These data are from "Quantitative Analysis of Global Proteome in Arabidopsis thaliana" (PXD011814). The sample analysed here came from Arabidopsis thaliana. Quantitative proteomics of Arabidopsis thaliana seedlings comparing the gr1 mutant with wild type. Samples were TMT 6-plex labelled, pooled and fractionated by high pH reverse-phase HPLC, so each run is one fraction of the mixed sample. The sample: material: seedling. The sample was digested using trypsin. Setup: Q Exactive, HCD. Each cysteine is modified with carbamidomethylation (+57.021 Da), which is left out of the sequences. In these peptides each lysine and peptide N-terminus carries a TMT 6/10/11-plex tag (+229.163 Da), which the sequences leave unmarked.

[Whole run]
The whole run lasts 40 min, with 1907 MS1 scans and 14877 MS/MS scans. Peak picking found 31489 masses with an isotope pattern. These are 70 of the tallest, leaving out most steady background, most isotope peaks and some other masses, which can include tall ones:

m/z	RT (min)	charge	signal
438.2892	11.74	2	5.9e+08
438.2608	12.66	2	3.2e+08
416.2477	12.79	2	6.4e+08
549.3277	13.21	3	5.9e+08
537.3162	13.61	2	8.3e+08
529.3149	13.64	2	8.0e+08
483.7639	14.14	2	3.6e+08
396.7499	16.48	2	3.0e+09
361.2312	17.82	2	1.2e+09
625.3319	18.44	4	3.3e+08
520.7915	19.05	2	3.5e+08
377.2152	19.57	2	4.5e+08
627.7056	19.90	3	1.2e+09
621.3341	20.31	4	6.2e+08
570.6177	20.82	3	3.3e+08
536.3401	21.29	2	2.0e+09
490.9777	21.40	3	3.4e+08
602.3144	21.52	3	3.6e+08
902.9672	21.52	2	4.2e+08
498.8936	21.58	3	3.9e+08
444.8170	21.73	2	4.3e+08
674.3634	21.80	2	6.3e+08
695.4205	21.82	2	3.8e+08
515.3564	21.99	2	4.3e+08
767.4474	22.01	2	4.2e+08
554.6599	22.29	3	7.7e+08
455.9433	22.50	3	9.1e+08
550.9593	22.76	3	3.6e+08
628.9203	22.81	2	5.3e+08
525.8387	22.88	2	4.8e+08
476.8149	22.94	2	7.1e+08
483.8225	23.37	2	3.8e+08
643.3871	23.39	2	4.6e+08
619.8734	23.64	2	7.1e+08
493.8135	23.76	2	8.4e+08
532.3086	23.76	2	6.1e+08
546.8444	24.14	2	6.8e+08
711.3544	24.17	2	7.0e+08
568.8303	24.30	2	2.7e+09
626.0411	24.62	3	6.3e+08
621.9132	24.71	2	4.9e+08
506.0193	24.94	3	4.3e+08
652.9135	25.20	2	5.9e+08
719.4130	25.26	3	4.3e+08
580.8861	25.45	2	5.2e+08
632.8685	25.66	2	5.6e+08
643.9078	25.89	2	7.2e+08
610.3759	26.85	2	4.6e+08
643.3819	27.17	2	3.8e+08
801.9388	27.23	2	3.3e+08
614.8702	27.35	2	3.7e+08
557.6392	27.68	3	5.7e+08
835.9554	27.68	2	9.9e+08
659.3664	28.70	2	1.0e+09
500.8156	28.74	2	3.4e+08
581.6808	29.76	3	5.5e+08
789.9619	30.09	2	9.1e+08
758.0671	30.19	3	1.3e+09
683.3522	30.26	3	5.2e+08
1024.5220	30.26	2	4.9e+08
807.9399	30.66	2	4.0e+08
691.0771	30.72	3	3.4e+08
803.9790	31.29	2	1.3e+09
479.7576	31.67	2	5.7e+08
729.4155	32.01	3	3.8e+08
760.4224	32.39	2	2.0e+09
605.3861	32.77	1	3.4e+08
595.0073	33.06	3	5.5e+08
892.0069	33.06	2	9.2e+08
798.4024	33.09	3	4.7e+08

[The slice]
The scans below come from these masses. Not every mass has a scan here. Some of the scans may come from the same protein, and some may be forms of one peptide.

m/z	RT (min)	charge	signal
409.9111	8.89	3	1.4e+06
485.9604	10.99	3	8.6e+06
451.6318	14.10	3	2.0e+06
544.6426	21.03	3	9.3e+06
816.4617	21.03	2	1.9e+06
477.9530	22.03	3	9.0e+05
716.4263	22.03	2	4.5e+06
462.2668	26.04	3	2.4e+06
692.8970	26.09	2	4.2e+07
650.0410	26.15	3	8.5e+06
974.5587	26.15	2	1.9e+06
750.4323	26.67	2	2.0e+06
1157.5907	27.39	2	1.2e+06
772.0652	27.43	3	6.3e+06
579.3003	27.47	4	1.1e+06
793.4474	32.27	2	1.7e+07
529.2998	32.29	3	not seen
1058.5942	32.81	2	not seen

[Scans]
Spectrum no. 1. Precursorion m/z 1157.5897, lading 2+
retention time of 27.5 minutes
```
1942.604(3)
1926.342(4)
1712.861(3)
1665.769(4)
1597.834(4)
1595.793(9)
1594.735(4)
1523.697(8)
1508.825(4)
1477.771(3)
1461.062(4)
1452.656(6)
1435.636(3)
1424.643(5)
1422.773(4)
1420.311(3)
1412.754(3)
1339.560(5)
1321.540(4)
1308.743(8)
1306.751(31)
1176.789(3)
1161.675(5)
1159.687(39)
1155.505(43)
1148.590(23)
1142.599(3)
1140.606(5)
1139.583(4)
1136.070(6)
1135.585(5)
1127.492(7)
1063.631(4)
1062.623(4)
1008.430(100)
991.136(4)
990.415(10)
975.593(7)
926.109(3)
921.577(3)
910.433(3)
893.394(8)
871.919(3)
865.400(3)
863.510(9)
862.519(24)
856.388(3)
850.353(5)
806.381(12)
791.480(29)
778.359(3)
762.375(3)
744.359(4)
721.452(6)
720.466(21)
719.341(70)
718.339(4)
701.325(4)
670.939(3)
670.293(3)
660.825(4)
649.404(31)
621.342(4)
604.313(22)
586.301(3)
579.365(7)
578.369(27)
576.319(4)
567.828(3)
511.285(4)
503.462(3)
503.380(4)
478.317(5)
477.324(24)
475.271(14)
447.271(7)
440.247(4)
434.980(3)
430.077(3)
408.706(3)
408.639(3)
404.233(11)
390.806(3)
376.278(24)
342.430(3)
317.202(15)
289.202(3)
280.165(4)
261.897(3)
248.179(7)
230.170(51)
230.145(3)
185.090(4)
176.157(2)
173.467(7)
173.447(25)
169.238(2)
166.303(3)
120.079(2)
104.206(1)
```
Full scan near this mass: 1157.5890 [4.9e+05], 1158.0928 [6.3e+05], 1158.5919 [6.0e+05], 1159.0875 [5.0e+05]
Candidate: SSAEDSSDFPSLAAAATTK - 0.99
Labelled peaks: imm. F (120.079); internal PS (185.090); cleaved tag (230.170); a1 (289.202); b1 (317.202); y1 (376.278); b2 (404.233); internal PSLAA (440.247); a3 (447.271); b3 (475.271); y2 (477.324); internal PSLAAA (511.285); a4 (576.319); y3 (578.369); b4-H2O (586.301); b4 (604.313); y4 (649.404); b5-H2O (701.325); b5 (719.341); y6 (791.480); b6 (806.381); y7 (862.519); b7 (893.394); y8 (975.593); b8-H2O (990.415); b8 (1008.430); y9 (1062.623); y9 M+1 (1063.631); prec-H2O++ (1148.590); b9 (1155.505); y10 (1159.687); y11 (1306.751); b11 (1339.560); b12 (1452.656); y13 (1508.825); b13 (1523.697); b14 (1594.735); b15 (1665.769)

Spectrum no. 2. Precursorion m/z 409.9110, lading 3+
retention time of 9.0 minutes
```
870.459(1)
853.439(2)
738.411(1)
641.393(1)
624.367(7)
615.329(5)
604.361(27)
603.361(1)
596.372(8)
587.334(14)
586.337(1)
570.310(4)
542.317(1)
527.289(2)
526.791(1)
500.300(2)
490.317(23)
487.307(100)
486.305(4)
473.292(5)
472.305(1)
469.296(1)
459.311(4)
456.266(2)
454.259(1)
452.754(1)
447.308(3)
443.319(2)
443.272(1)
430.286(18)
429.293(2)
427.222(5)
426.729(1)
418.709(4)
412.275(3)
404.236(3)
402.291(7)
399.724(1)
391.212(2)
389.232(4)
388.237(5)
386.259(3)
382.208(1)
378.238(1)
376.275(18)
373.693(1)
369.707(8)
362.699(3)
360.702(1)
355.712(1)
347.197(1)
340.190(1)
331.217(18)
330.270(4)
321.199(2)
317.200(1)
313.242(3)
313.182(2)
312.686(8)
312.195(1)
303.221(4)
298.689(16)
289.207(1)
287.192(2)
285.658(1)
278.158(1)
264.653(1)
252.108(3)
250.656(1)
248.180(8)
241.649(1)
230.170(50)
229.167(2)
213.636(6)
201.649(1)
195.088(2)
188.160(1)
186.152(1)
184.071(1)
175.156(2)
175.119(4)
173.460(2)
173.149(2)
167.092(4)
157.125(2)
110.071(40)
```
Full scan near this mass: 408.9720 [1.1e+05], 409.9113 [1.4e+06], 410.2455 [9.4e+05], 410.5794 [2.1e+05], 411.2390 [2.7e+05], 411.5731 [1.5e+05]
Candidate: TVGHNNK - 0.99
Labelled peaks: imm. H (110.071); internal GH-CO (167.092); internal GH (195.088); cleaved tag (230.170); internal HN (252.108); a1 (303.221); b4++ (312.686); b1 (331.217); b5-H2O++ (360.702); y4-NH3++ (362.699); b5++ (369.707); y1 (376.275); y5-NH3++ (391.212); y5++ (399.724); a2 (402.291); prec-NH3+++ (404.236); b2-H2O (412.275); b6++ (426.729); b2 (430.286); a3 (459.311); b3-H2O (469.296); y2-H2O (472.305); y2-NH3 (473.292); b3 (487.307); y2 (490.317); y3-NH3 (587.334); a4 (596.372); y3 (604.361); b4 (624.367); b5 (738.411)

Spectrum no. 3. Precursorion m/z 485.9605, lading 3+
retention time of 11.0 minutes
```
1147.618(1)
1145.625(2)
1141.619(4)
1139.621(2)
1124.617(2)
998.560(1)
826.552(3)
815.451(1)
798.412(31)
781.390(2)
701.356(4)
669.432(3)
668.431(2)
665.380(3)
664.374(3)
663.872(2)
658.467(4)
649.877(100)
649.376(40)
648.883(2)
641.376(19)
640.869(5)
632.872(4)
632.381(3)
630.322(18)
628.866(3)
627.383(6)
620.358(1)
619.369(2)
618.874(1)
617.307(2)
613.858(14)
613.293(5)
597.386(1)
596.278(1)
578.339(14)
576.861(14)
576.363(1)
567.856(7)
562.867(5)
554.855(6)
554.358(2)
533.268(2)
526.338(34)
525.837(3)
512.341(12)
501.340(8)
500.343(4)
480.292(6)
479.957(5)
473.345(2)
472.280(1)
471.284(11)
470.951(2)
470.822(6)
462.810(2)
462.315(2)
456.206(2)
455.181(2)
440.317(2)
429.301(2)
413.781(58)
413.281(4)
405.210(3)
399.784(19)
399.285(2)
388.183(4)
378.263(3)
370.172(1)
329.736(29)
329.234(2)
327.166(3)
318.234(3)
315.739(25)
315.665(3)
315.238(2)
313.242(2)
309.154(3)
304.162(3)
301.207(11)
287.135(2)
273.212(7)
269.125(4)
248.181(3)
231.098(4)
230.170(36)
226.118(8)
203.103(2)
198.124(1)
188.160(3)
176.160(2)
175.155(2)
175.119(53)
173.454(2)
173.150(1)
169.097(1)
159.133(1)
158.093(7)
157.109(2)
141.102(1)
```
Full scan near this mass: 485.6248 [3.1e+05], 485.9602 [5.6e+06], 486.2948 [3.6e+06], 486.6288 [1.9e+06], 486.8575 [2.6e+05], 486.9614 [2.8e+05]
Candidate: AKPAPQTER - 0.99
Labelled peaks: internal PA-CO (141.102); y1-H2O (157.109); y1-NH3 (158.093); internal PA (169.097); y1 (175.119); internal PQ-CO (198.124); internal TE-CO (203.103); internal PQ (226.118); cleaved tag (230.170); internal TE (231.098); a1 (273.212); y2-NH3 (287.135); b1 (301.207); y2 (304.162); internal PQT-H2O (309.154); y5++ (315.665); internal PQT (327.166); b2++ (329.736); b3++ (378.263); y3-NH3 (388.183); y3 (405.210); b4++ (413.781); internal PQTE (456.206); prec-H2O+++ (479.957); prec-H2O+++ M+1 (480.292); b6++ (526.338); y4 (533.268); b7-H2O++ (567.856); b7++ (576.861); y8++ (578.339); y5-NH3 (613.293); y5 (630.322); b8-H2O++ (632.381); b8-NH3++ (632.872); b8++ (641.376); b2 (658.467); y6 (701.356); y7-NH3 (781.390); y7 (798.412); b4 (826.552)

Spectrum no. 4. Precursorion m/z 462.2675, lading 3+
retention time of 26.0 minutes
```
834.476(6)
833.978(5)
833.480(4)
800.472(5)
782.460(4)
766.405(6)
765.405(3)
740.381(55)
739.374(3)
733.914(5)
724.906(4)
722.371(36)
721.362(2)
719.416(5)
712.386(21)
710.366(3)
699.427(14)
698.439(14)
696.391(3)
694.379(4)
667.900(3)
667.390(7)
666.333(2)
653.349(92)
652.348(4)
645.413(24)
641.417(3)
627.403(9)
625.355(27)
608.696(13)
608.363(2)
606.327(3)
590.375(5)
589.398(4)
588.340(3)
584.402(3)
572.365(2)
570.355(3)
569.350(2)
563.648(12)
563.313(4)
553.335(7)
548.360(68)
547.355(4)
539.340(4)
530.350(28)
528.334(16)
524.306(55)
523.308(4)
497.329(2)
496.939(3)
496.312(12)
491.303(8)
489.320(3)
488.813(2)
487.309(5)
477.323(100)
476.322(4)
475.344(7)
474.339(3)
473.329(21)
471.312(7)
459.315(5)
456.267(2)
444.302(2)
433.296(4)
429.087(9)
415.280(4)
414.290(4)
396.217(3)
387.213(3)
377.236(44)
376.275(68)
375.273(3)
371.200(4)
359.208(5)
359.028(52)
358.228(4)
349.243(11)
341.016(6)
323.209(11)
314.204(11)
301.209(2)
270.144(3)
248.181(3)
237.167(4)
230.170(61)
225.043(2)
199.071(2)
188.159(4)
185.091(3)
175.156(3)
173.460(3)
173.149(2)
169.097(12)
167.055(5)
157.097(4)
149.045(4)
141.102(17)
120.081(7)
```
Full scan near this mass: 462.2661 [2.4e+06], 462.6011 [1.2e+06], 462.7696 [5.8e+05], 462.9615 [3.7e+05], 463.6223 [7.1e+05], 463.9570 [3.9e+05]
Candidate: FFESPATK - 0.99
Labelled peaks: imm. F (120.081); internal PA-CO (141.102); internal SP-CO (157.097); internal PA (169.097); internal SP (185.091); cleaved tag (230.170); internal PAT (270.144); y4-H2O++ (314.204); y4++ (323.209); a1 (349.243); y1 (376.275); b1 (377.236); prec-H2O+++ (456.267); y2-H2O (459.315); y2 (477.323); a2 (496.312); b2 (524.306); y3-H2O (530.350); y3 (548.360); a3 (625.355); y4-H2O (627.403); y4 (645.413); b3 (653.349); a4 (712.386); b4-H2O (722.371); b4 (740.381)

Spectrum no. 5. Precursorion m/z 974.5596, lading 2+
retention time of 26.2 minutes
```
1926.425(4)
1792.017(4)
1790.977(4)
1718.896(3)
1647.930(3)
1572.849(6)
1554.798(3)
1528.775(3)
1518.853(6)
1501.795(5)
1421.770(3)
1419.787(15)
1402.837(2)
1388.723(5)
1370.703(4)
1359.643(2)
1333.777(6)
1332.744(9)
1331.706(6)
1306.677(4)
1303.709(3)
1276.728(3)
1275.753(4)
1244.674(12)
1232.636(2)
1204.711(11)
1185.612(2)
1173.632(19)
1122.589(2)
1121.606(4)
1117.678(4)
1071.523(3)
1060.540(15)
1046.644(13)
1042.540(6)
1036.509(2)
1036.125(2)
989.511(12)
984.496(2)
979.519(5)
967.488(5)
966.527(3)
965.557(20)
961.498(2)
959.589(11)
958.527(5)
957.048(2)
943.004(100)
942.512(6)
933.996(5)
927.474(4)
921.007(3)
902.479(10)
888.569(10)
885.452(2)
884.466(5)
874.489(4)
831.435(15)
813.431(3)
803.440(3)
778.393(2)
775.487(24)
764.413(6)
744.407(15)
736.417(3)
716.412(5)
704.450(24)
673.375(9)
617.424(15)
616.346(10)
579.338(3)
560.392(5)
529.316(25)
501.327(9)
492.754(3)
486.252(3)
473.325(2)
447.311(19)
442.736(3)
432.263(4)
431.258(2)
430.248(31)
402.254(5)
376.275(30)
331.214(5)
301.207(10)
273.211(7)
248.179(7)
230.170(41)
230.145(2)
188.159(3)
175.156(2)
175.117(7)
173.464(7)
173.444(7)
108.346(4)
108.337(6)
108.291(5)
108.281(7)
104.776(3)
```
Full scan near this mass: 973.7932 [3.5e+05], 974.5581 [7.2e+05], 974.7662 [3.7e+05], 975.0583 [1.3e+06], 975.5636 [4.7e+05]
Candidate: AEVSGASASALASGLAK - 0.99
Labelled peaks: cleaved tag (230.170); a1 (273.211); b1 (301.207); y1 (376.275); a2 (402.254); b2 (430.248); y2 (447.311); a3 (501.327); b3 (529.316); y3 (560.392); b4 (616.346); y4 (617.424); b5 (673.375); y5 (704.450); a6 (716.412); b6 (744.407); y6 (775.487); a7 (803.440); b7-H2O (813.431); b7 (831.435); a8 (874.489); b8-H2O (884.466); y7 (888.569); b8 (902.479); prec-H2O++ (965.557); b9 (989.511); b10-H2O (1042.540); y9 (1046.644); b10 (1060.540); y10 (1117.678); b11 (1173.632); y11 (1204.711); b12 (1244.674); y12 (1275.753); a13 (1303.709); b13 (1331.706); y13 (1332.744); b14-H2O (1370.703); b14 (1388.723); y14 (1419.787); b15 (1501.795); y15 (1518.853); b16 (1572.849); y16 (1647.930)

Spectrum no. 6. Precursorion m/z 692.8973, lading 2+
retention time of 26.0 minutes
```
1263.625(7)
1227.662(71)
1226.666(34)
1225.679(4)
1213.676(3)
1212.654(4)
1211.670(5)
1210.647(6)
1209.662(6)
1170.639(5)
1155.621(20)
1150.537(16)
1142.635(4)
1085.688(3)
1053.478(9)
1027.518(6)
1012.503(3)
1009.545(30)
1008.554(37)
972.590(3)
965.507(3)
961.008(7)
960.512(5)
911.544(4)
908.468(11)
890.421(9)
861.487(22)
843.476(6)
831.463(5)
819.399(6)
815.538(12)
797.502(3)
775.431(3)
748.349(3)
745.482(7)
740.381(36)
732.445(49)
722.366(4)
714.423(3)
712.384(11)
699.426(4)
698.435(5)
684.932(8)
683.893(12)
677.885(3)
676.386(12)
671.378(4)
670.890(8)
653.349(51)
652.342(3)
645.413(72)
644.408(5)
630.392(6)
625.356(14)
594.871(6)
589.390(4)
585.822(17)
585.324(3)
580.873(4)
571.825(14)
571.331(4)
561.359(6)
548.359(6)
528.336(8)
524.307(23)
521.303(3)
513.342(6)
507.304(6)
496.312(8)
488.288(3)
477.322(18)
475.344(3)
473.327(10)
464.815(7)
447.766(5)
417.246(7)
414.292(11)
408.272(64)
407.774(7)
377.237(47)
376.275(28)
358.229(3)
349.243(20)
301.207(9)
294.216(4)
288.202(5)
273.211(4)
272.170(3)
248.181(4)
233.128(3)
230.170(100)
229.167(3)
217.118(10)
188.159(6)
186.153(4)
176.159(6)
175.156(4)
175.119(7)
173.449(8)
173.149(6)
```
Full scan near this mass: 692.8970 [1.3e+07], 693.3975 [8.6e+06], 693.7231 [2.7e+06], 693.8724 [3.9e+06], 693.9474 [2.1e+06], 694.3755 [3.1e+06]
The same neutral mass as scan 4, in a different charge state and at about the same time. Shared peaks include that scan's b1, b2, b3, b4, y1, y2, y3 and y4.
Candidate: FFESPATK - 0.99
Labelled peaks: cleaved tag (230.170); a1 (349.243); y1 (376.275); b1 (377.237); y2 (477.322); a2 (496.312); b2 (524.307); y3 (548.359); a3 (625.356); y4 (645.413); b3 (653.349); prec-H2O++ (683.893); a4 (712.384); b4-H2O (722.366); y5 (732.445); b4 (740.381); y6-H2O (843.476); y6 (861.487); b6 (908.468); y7 (1008.554)

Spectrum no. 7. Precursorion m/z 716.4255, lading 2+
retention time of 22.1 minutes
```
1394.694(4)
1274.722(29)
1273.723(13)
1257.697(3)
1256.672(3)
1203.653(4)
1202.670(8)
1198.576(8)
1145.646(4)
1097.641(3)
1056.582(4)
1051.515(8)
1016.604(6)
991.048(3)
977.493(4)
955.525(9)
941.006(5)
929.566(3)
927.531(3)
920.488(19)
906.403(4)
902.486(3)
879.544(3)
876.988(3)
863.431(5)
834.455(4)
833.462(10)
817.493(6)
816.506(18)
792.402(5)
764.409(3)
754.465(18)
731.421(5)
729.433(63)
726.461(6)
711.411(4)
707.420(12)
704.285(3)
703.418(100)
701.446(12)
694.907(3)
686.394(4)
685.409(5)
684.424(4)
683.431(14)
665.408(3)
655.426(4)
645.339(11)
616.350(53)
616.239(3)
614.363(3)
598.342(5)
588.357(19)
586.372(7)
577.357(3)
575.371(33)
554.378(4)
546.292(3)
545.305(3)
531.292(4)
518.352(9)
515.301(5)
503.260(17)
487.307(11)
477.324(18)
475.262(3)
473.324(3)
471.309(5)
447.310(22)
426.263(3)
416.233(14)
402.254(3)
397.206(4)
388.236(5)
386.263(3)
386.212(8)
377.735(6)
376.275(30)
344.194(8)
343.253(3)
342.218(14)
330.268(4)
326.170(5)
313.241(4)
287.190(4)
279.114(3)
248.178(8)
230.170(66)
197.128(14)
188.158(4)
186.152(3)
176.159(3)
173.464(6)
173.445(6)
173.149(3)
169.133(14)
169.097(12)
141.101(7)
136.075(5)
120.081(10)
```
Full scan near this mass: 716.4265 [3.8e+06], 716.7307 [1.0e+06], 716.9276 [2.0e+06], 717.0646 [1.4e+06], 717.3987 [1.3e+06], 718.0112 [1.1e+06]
Candidate: GESIIPETK - 0.99
Labelled peaks: cleaved tag (230.170); b1 (287.190); y1 (376.275); a2 (388.236); b2 (416.233); a3 (475.262); y2 (477.324); b3 (503.260); y3-H2O (588.357); b4-H2O (598.342); b4 (616.350); y4-H2O (685.409); y4-NH3 (686.394); y4 (703.418); prec-H2O++ (707.420); b5-H2O (711.411); b5 (729.433); y5 (816.506); a7 (927.531); b7 (955.525); y7 (1016.604); b8 (1056.582); y8 (1145.646)
Further peaks fit a co-eluting peptide: TAENFANYTGDQGYPGGR, 3+, precursor 716.34. Ions: y4 (386.212); b2 (402.254); b3 (531.292); b4 (645.339); b5 (792.402); y9 (906.403); b7 (977.493)

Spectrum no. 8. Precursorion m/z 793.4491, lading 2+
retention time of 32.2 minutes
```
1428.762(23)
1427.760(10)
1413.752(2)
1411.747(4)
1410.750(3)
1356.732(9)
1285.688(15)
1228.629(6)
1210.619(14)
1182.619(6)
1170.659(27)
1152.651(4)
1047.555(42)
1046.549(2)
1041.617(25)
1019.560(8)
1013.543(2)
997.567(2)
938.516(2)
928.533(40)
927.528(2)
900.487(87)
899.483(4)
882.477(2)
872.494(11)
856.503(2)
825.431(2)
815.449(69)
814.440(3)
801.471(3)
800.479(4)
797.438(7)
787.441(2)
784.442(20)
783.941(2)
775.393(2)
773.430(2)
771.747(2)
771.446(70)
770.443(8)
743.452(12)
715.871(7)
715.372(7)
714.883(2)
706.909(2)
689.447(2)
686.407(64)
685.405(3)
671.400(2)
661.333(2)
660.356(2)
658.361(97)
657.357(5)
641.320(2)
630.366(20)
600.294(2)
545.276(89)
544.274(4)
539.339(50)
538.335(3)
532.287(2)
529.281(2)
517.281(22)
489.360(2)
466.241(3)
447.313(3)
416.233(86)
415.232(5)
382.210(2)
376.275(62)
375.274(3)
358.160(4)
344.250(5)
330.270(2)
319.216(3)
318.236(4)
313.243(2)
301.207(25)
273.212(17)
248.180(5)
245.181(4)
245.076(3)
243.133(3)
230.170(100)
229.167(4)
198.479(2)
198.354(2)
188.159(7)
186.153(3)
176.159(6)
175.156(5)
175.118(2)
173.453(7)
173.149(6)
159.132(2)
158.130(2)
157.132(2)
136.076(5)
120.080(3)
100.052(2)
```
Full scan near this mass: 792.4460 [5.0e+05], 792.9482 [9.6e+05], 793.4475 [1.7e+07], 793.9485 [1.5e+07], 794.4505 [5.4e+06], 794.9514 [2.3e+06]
Candidate: ADELIEFYK - 0.99
Labelled peaks: imm. F (120.080); imm. Y (136.076); cleaved tag (230.170); internal EL (243.133); internal DE (245.076); a1 (273.212); b1 (301.207); internal DEL (358.160); y1 (376.275); b2 (416.233); a3 (517.281); y2 (539.339); b3 (545.276); a4 (630.366); b4 (658.361); y3 (686.407); a5 (743.452); b5 (771.446); prec-H2O++ (784.442); y4-H2O (797.438); y4 (815.449); a6 (872.494); b6-H2O (882.477); b6 (900.487); y5 (928.533); a7 (1019.560); y6 (1041.617); b7 (1047.555); y7-H2O (1152.651); y7 (1170.659); a8 (1182.619); b8 (1210.619); y8 (1285.688)

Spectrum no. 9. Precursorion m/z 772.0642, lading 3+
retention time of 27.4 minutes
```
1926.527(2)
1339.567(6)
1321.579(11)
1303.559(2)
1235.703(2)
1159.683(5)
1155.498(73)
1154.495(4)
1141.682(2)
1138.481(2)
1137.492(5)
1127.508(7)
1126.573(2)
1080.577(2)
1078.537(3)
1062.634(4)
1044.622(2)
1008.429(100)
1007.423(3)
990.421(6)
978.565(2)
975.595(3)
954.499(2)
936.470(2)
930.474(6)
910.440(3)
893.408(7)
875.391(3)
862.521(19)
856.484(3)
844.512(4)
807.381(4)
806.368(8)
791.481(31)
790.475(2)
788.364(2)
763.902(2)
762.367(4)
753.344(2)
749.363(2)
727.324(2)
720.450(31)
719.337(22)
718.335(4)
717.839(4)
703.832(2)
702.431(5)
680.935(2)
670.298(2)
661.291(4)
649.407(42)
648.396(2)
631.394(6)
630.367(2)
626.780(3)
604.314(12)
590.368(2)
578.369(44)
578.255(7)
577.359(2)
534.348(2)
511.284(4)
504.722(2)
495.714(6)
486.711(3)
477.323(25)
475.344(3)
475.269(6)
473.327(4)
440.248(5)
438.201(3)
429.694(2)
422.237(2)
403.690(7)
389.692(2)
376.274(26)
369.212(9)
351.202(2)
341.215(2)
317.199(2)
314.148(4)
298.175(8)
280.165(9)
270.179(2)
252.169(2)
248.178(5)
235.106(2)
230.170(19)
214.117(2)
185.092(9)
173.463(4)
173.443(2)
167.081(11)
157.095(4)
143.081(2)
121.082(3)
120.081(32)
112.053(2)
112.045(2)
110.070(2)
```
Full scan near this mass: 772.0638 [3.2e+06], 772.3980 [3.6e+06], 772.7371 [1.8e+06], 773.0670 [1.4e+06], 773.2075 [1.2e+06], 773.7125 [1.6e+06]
The same neutral mass as scan 1, in a different charge state and at about the same time. Shared peaks include scan 1's y2, y3, y4, y6, y7, y8, y9 and y10.
Candidate: SSAEDSSDFPSLAAAATTK - 0.99
Labelled peaks: imm. F (120.081); imm. F M+1 (121.082); internal AA (143.081); internal PS-CO (157.095); internal PS-H2O (167.081); internal PS (185.092); internal AAA (214.117); cleaved tag (230.170); internal PSL-H2O (280.165); internal PSL (298.175); b1 (317.199); internal PSLA (369.212); y1 (376.274); internal PSLAA (440.248); b3 (475.269); y2 (477.323); internal PSLAAA (511.284); y3 (578.369); b4 (604.314); y4-H2O (631.394); y4 (649.407); y5-H2O (702.431); b5 (719.337); y5 (720.450); b6-H2O (788.364); y6 (791.481); b6 (806.368); y7-H2O (844.512); y7 (862.521); b7-H2O (875.391); b7 (893.408); y8 (975.595); b8-H2O (990.421); b8 (1008.429); y9-H2O (1044.622); y9 (1062.634); a9 (1127.508); b9-H2O (1137.492); y10-H2O (1141.682); b9 (1155.498); y10 (1159.683); b11-H2O (1321.579); b11 (1339.567)

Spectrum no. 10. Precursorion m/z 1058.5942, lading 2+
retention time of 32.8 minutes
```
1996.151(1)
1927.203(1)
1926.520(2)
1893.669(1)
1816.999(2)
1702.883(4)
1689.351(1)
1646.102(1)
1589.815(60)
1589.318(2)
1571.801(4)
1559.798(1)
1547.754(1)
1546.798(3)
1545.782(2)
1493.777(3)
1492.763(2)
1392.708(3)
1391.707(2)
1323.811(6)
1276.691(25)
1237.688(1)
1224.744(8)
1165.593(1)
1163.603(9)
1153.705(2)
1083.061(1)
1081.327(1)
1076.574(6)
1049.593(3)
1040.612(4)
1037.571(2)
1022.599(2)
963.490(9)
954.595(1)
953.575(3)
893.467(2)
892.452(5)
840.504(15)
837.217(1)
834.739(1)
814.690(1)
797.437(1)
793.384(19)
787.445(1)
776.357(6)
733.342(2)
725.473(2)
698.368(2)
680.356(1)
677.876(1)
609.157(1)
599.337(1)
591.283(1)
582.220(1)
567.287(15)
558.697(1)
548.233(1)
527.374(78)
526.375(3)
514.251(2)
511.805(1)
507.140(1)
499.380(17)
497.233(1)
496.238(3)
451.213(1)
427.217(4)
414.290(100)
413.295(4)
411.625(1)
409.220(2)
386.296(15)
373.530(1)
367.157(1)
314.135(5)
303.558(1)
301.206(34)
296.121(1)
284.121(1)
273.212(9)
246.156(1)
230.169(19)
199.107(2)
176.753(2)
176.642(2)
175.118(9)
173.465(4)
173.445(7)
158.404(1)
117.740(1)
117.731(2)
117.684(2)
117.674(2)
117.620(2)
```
Candidate: ALIPTDLSIAVPEGTYAR - 0.99
Labelled peaks: y1 (175.118); internal PT (199.107); cleaved tag (230.169); y2 (246.156); a1 (273.212); b1 (301.206); internal PTD (314.135); a2 (386.296); y3 (409.220); b2 (414.290); internal IPTD (427.217); a3 (499.380); internal PTDLS (514.251); b3 (527.374); internal PEGTY (548.233); y5 (567.287); b5 (725.473); y7-NH3 (776.357); y7 (793.384); b6 (840.504); y8 (892.452); b7 (953.575); y9 (963.490); b8-H2O (1022.599); b8 (1040.612); prec-H2O++ (1049.593); y10 (1076.574); b9 (1153.705); y11 (1163.603); b10 (1224.744); y12 (1276.691); b11 (1323.811); y13 (1391.707); y13 M+1 (1392.708); y14 (1492.763); y14 M+1 (1493.777); y15-H2O (1571.801); y15 (1589.815); y16 (1702.883)

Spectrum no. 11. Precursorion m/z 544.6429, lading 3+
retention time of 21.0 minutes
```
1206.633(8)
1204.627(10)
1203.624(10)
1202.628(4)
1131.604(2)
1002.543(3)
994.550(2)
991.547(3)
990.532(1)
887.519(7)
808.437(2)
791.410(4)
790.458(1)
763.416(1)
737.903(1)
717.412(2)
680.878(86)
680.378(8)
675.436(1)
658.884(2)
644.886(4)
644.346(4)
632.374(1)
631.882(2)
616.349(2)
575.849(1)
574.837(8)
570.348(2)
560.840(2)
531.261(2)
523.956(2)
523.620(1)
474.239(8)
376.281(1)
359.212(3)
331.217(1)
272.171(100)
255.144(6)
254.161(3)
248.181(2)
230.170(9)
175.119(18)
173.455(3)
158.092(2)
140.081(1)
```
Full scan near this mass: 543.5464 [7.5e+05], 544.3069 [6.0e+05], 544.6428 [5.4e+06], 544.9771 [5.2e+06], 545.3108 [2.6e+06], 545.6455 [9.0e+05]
Candidate: EDGLFKPDPR - 0.99
Labelled peaks: y1-NH3 (158.092); y1 (175.119); cleaved tag (230.170); y2-H2O (254.161); y2-NH3 (255.144); y2 (272.171); a1 (331.217); b1 (359.212); b2 (474.239); b3 (531.261); internal KPD (570.348); b6++ (574.837); a4 (616.349); b4 (644.346); internal GLFK (675.436); b8++ (680.878); internal FKPD (717.412); a5 (763.416); b5 (791.410)

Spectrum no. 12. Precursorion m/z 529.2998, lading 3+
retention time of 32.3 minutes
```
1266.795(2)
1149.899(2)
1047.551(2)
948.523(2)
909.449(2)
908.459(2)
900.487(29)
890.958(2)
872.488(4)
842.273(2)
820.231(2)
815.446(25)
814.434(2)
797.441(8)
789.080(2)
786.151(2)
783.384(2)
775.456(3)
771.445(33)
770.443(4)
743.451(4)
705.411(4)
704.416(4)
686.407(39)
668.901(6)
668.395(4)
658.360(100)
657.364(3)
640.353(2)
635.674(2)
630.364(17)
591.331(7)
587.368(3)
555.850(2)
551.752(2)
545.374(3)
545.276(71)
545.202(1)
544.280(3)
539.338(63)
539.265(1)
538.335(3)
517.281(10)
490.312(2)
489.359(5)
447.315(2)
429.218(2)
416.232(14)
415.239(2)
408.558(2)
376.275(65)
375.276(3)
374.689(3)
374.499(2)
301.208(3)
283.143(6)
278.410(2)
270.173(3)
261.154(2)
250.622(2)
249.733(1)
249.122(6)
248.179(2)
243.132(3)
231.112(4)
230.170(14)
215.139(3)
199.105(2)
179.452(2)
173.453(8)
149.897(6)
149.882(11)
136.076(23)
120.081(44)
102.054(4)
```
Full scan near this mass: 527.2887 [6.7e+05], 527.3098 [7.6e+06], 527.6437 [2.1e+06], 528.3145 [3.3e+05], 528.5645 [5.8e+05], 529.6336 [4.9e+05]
The same neutral mass as scan 8, in a different charge state and at about the same time. Recurring here: scan 8's b4, b5, b6, b7, y1, y2, y3 and y4.
Candidate: ADELIEFYK - 0.99
Labelled peaks: imm. E (102.054); imm. F (120.081); imm. Y (136.076); internal EL-CO (215.139); cleaved tag (230.170); internal EL (243.132); y2++ (270.173); b1 (301.208); y1 (376.275); b2 (416.232); a3 (517.281); y2 (539.338); b3 (545.276); a4 (630.364); b4-H2O (640.353); b4 (658.360); y3-H2O (668.395); y3 (686.407); a5 (743.451); b5 (771.445); y4-H2O (797.441); y4 (815.446); a6 (872.488); b6 (900.487); b7 (1047.551)

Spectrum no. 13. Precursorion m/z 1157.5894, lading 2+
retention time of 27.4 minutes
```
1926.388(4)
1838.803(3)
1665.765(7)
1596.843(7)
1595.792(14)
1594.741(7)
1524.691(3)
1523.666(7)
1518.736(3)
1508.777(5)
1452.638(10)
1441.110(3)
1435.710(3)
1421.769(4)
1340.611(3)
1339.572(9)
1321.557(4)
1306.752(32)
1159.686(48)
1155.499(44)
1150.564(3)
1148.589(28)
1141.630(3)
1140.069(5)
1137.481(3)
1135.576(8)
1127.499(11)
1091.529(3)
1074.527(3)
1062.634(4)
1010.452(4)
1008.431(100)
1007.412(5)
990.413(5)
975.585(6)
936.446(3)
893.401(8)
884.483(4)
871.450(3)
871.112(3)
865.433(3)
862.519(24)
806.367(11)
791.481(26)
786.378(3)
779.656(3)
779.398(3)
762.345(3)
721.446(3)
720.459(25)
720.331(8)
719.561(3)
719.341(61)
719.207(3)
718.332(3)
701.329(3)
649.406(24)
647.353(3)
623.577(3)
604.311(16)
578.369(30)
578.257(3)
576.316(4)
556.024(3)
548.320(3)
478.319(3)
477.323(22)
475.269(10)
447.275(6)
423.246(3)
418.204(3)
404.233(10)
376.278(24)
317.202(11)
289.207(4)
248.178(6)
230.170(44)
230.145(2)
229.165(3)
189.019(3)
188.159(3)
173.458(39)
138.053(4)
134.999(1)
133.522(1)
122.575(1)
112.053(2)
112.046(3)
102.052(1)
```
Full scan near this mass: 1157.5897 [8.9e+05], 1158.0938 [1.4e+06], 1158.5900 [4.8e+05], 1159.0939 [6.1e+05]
The same precursor as scan 1 and at about the same time. Shared peaks include that scan's y2, y3, y4, y6, y7, y9, y10 and y11.
Candidate: SSAEDSSDFPSLAAAATTK - 0.99
Labelled peaks: cleaved tag (230.170); a1 (289.207); b1 (317.202); y1 (376.278); b2 (404.233); a3 (447.275); b3 (475.269); y2 (477.323); a4 (576.316); y3 (578.369); b4 (604.311); y4 (649.406); b5-H2O (701.329); b5 (719.341); y6 (791.481); b6 (806.367); y7 (862.519); b7 (893.401); b8-H2O (990.413); b8 (1008.431); y9 (1062.634); a9 (1127.499); b9-H2O (1137.481); prec-H2O++ (1148.589); b9 (1155.499); y10 (1159.686); y11 (1306.752); b11-H2O (1321.557); b11 (1339.572); y12 (1421.769); b14 (1594.741); b15 (1665.765)

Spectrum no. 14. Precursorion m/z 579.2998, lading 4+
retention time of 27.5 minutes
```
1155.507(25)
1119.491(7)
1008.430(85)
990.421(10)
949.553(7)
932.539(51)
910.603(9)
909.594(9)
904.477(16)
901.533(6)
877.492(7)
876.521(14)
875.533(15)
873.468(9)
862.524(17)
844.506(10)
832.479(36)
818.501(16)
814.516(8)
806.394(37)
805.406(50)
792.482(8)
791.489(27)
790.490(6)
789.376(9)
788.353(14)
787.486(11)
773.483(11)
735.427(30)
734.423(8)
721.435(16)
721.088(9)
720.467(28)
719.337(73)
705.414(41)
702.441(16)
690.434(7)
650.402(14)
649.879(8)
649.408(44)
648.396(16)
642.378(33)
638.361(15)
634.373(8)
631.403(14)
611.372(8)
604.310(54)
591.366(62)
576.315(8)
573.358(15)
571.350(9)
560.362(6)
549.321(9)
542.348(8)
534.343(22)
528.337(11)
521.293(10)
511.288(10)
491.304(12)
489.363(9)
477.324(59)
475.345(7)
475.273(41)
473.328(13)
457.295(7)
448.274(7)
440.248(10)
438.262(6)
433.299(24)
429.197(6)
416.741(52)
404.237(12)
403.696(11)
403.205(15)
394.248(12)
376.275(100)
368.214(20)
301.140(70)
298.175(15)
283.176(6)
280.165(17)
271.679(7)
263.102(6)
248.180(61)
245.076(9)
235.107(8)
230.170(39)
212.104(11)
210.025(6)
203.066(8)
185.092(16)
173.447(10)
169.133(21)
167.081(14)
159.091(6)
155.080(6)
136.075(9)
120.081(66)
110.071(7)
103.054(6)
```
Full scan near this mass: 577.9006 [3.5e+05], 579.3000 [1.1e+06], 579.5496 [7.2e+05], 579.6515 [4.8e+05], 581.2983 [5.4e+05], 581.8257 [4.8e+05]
The same neutral mass as scan 9, at another charge and at about the same time. Recurring here: that scan's b5, b8, b9, y1, y2, y4, y6 and y7.
Candidate: SSAEDSSDFPSLAAAATTK - 0.99
Labelled peaks: imm. F (120.081); cleaved tag (230.170); internal PSL-H2O (280.165); internal PSL (298.175); y1 (376.275); b2 (404.237); internal PSLAA (440.248); b3 (475.273); y2 (477.324); internal PSLAAA (511.288); y3-H2O (560.362); y10-H2O++ (571.350); a4 (576.315); b4 (604.310); y4-H2O (631.403); y4 (649.408); y5-H2O (702.441); b5 (719.337); y6-H2O (773.483); b6-H2O (788.353); y6 (791.489); y7-H2O (844.506); y7 (862.524); b8-H2O (990.421); b8 (1008.430); b9 (1155.507)

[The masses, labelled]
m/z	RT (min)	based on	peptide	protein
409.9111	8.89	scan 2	TVGHNNK	At1g72550
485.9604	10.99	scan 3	AKPAPQTER	EIF4B3
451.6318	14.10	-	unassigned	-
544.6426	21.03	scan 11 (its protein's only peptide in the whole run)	EDGLFKPDPR	PHS2 (rests on one peptide)
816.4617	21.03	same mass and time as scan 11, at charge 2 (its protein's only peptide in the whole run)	EDGLFKPDPR	PHS2 (rests on one peptide)
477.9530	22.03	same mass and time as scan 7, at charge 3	GESIIPETK	TRM9
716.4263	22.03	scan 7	GESIIPETK	TRM9
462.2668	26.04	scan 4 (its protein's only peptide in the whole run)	FFESPATK	PDIL1-2 (rests on one peptide)
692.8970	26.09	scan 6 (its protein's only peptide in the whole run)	FFESPATK	PDIL1-2 (rests on one peptide)
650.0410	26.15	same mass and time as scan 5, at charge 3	AEVSGASASALASGLAK	TRM9
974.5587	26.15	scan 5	AEVSGASASALASGLAK	TRM9
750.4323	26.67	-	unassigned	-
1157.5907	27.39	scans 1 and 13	SSAEDSSDFPSLAAAATTK	EIF4B3
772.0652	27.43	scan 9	SSAEDSSDFPSLAAAATTK	EIF4B3
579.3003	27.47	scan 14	SSAEDSSDFPSLAAAATTK	EIF4B3
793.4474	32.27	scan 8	ADELIEFYK	At1g72550
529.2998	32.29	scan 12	ADELIEFYK	At1g72550
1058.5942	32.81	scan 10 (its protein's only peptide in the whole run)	ALIPTDLSIAVPEGTYAR	DUT (rests on one peptide)

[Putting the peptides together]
- Scans 1, 3, 9, 13 and 14: 2 peptides of Eukaryotic translation initiation factor 4B3 (EIF4B3, Q9SZP8). These scans cover residues 37-55 and 77-85 of its 452 residues.
- Scans 2, 8 and 12: 2 peptides of Phenylalanine--tRNA ligase beta subunit, cytoplasmic (At1g72550, Q9SGE9). These scans cover residues 195-203 and 461-467 of its 598 residues.
- Scans 5 and 7: 2 peptides of tRNA (carboxymethyluridine(34)-5-O)-methyltransferase (TRM9, Q94A09). These scans cover residues 287-295 and 332-348 of its 404 residues.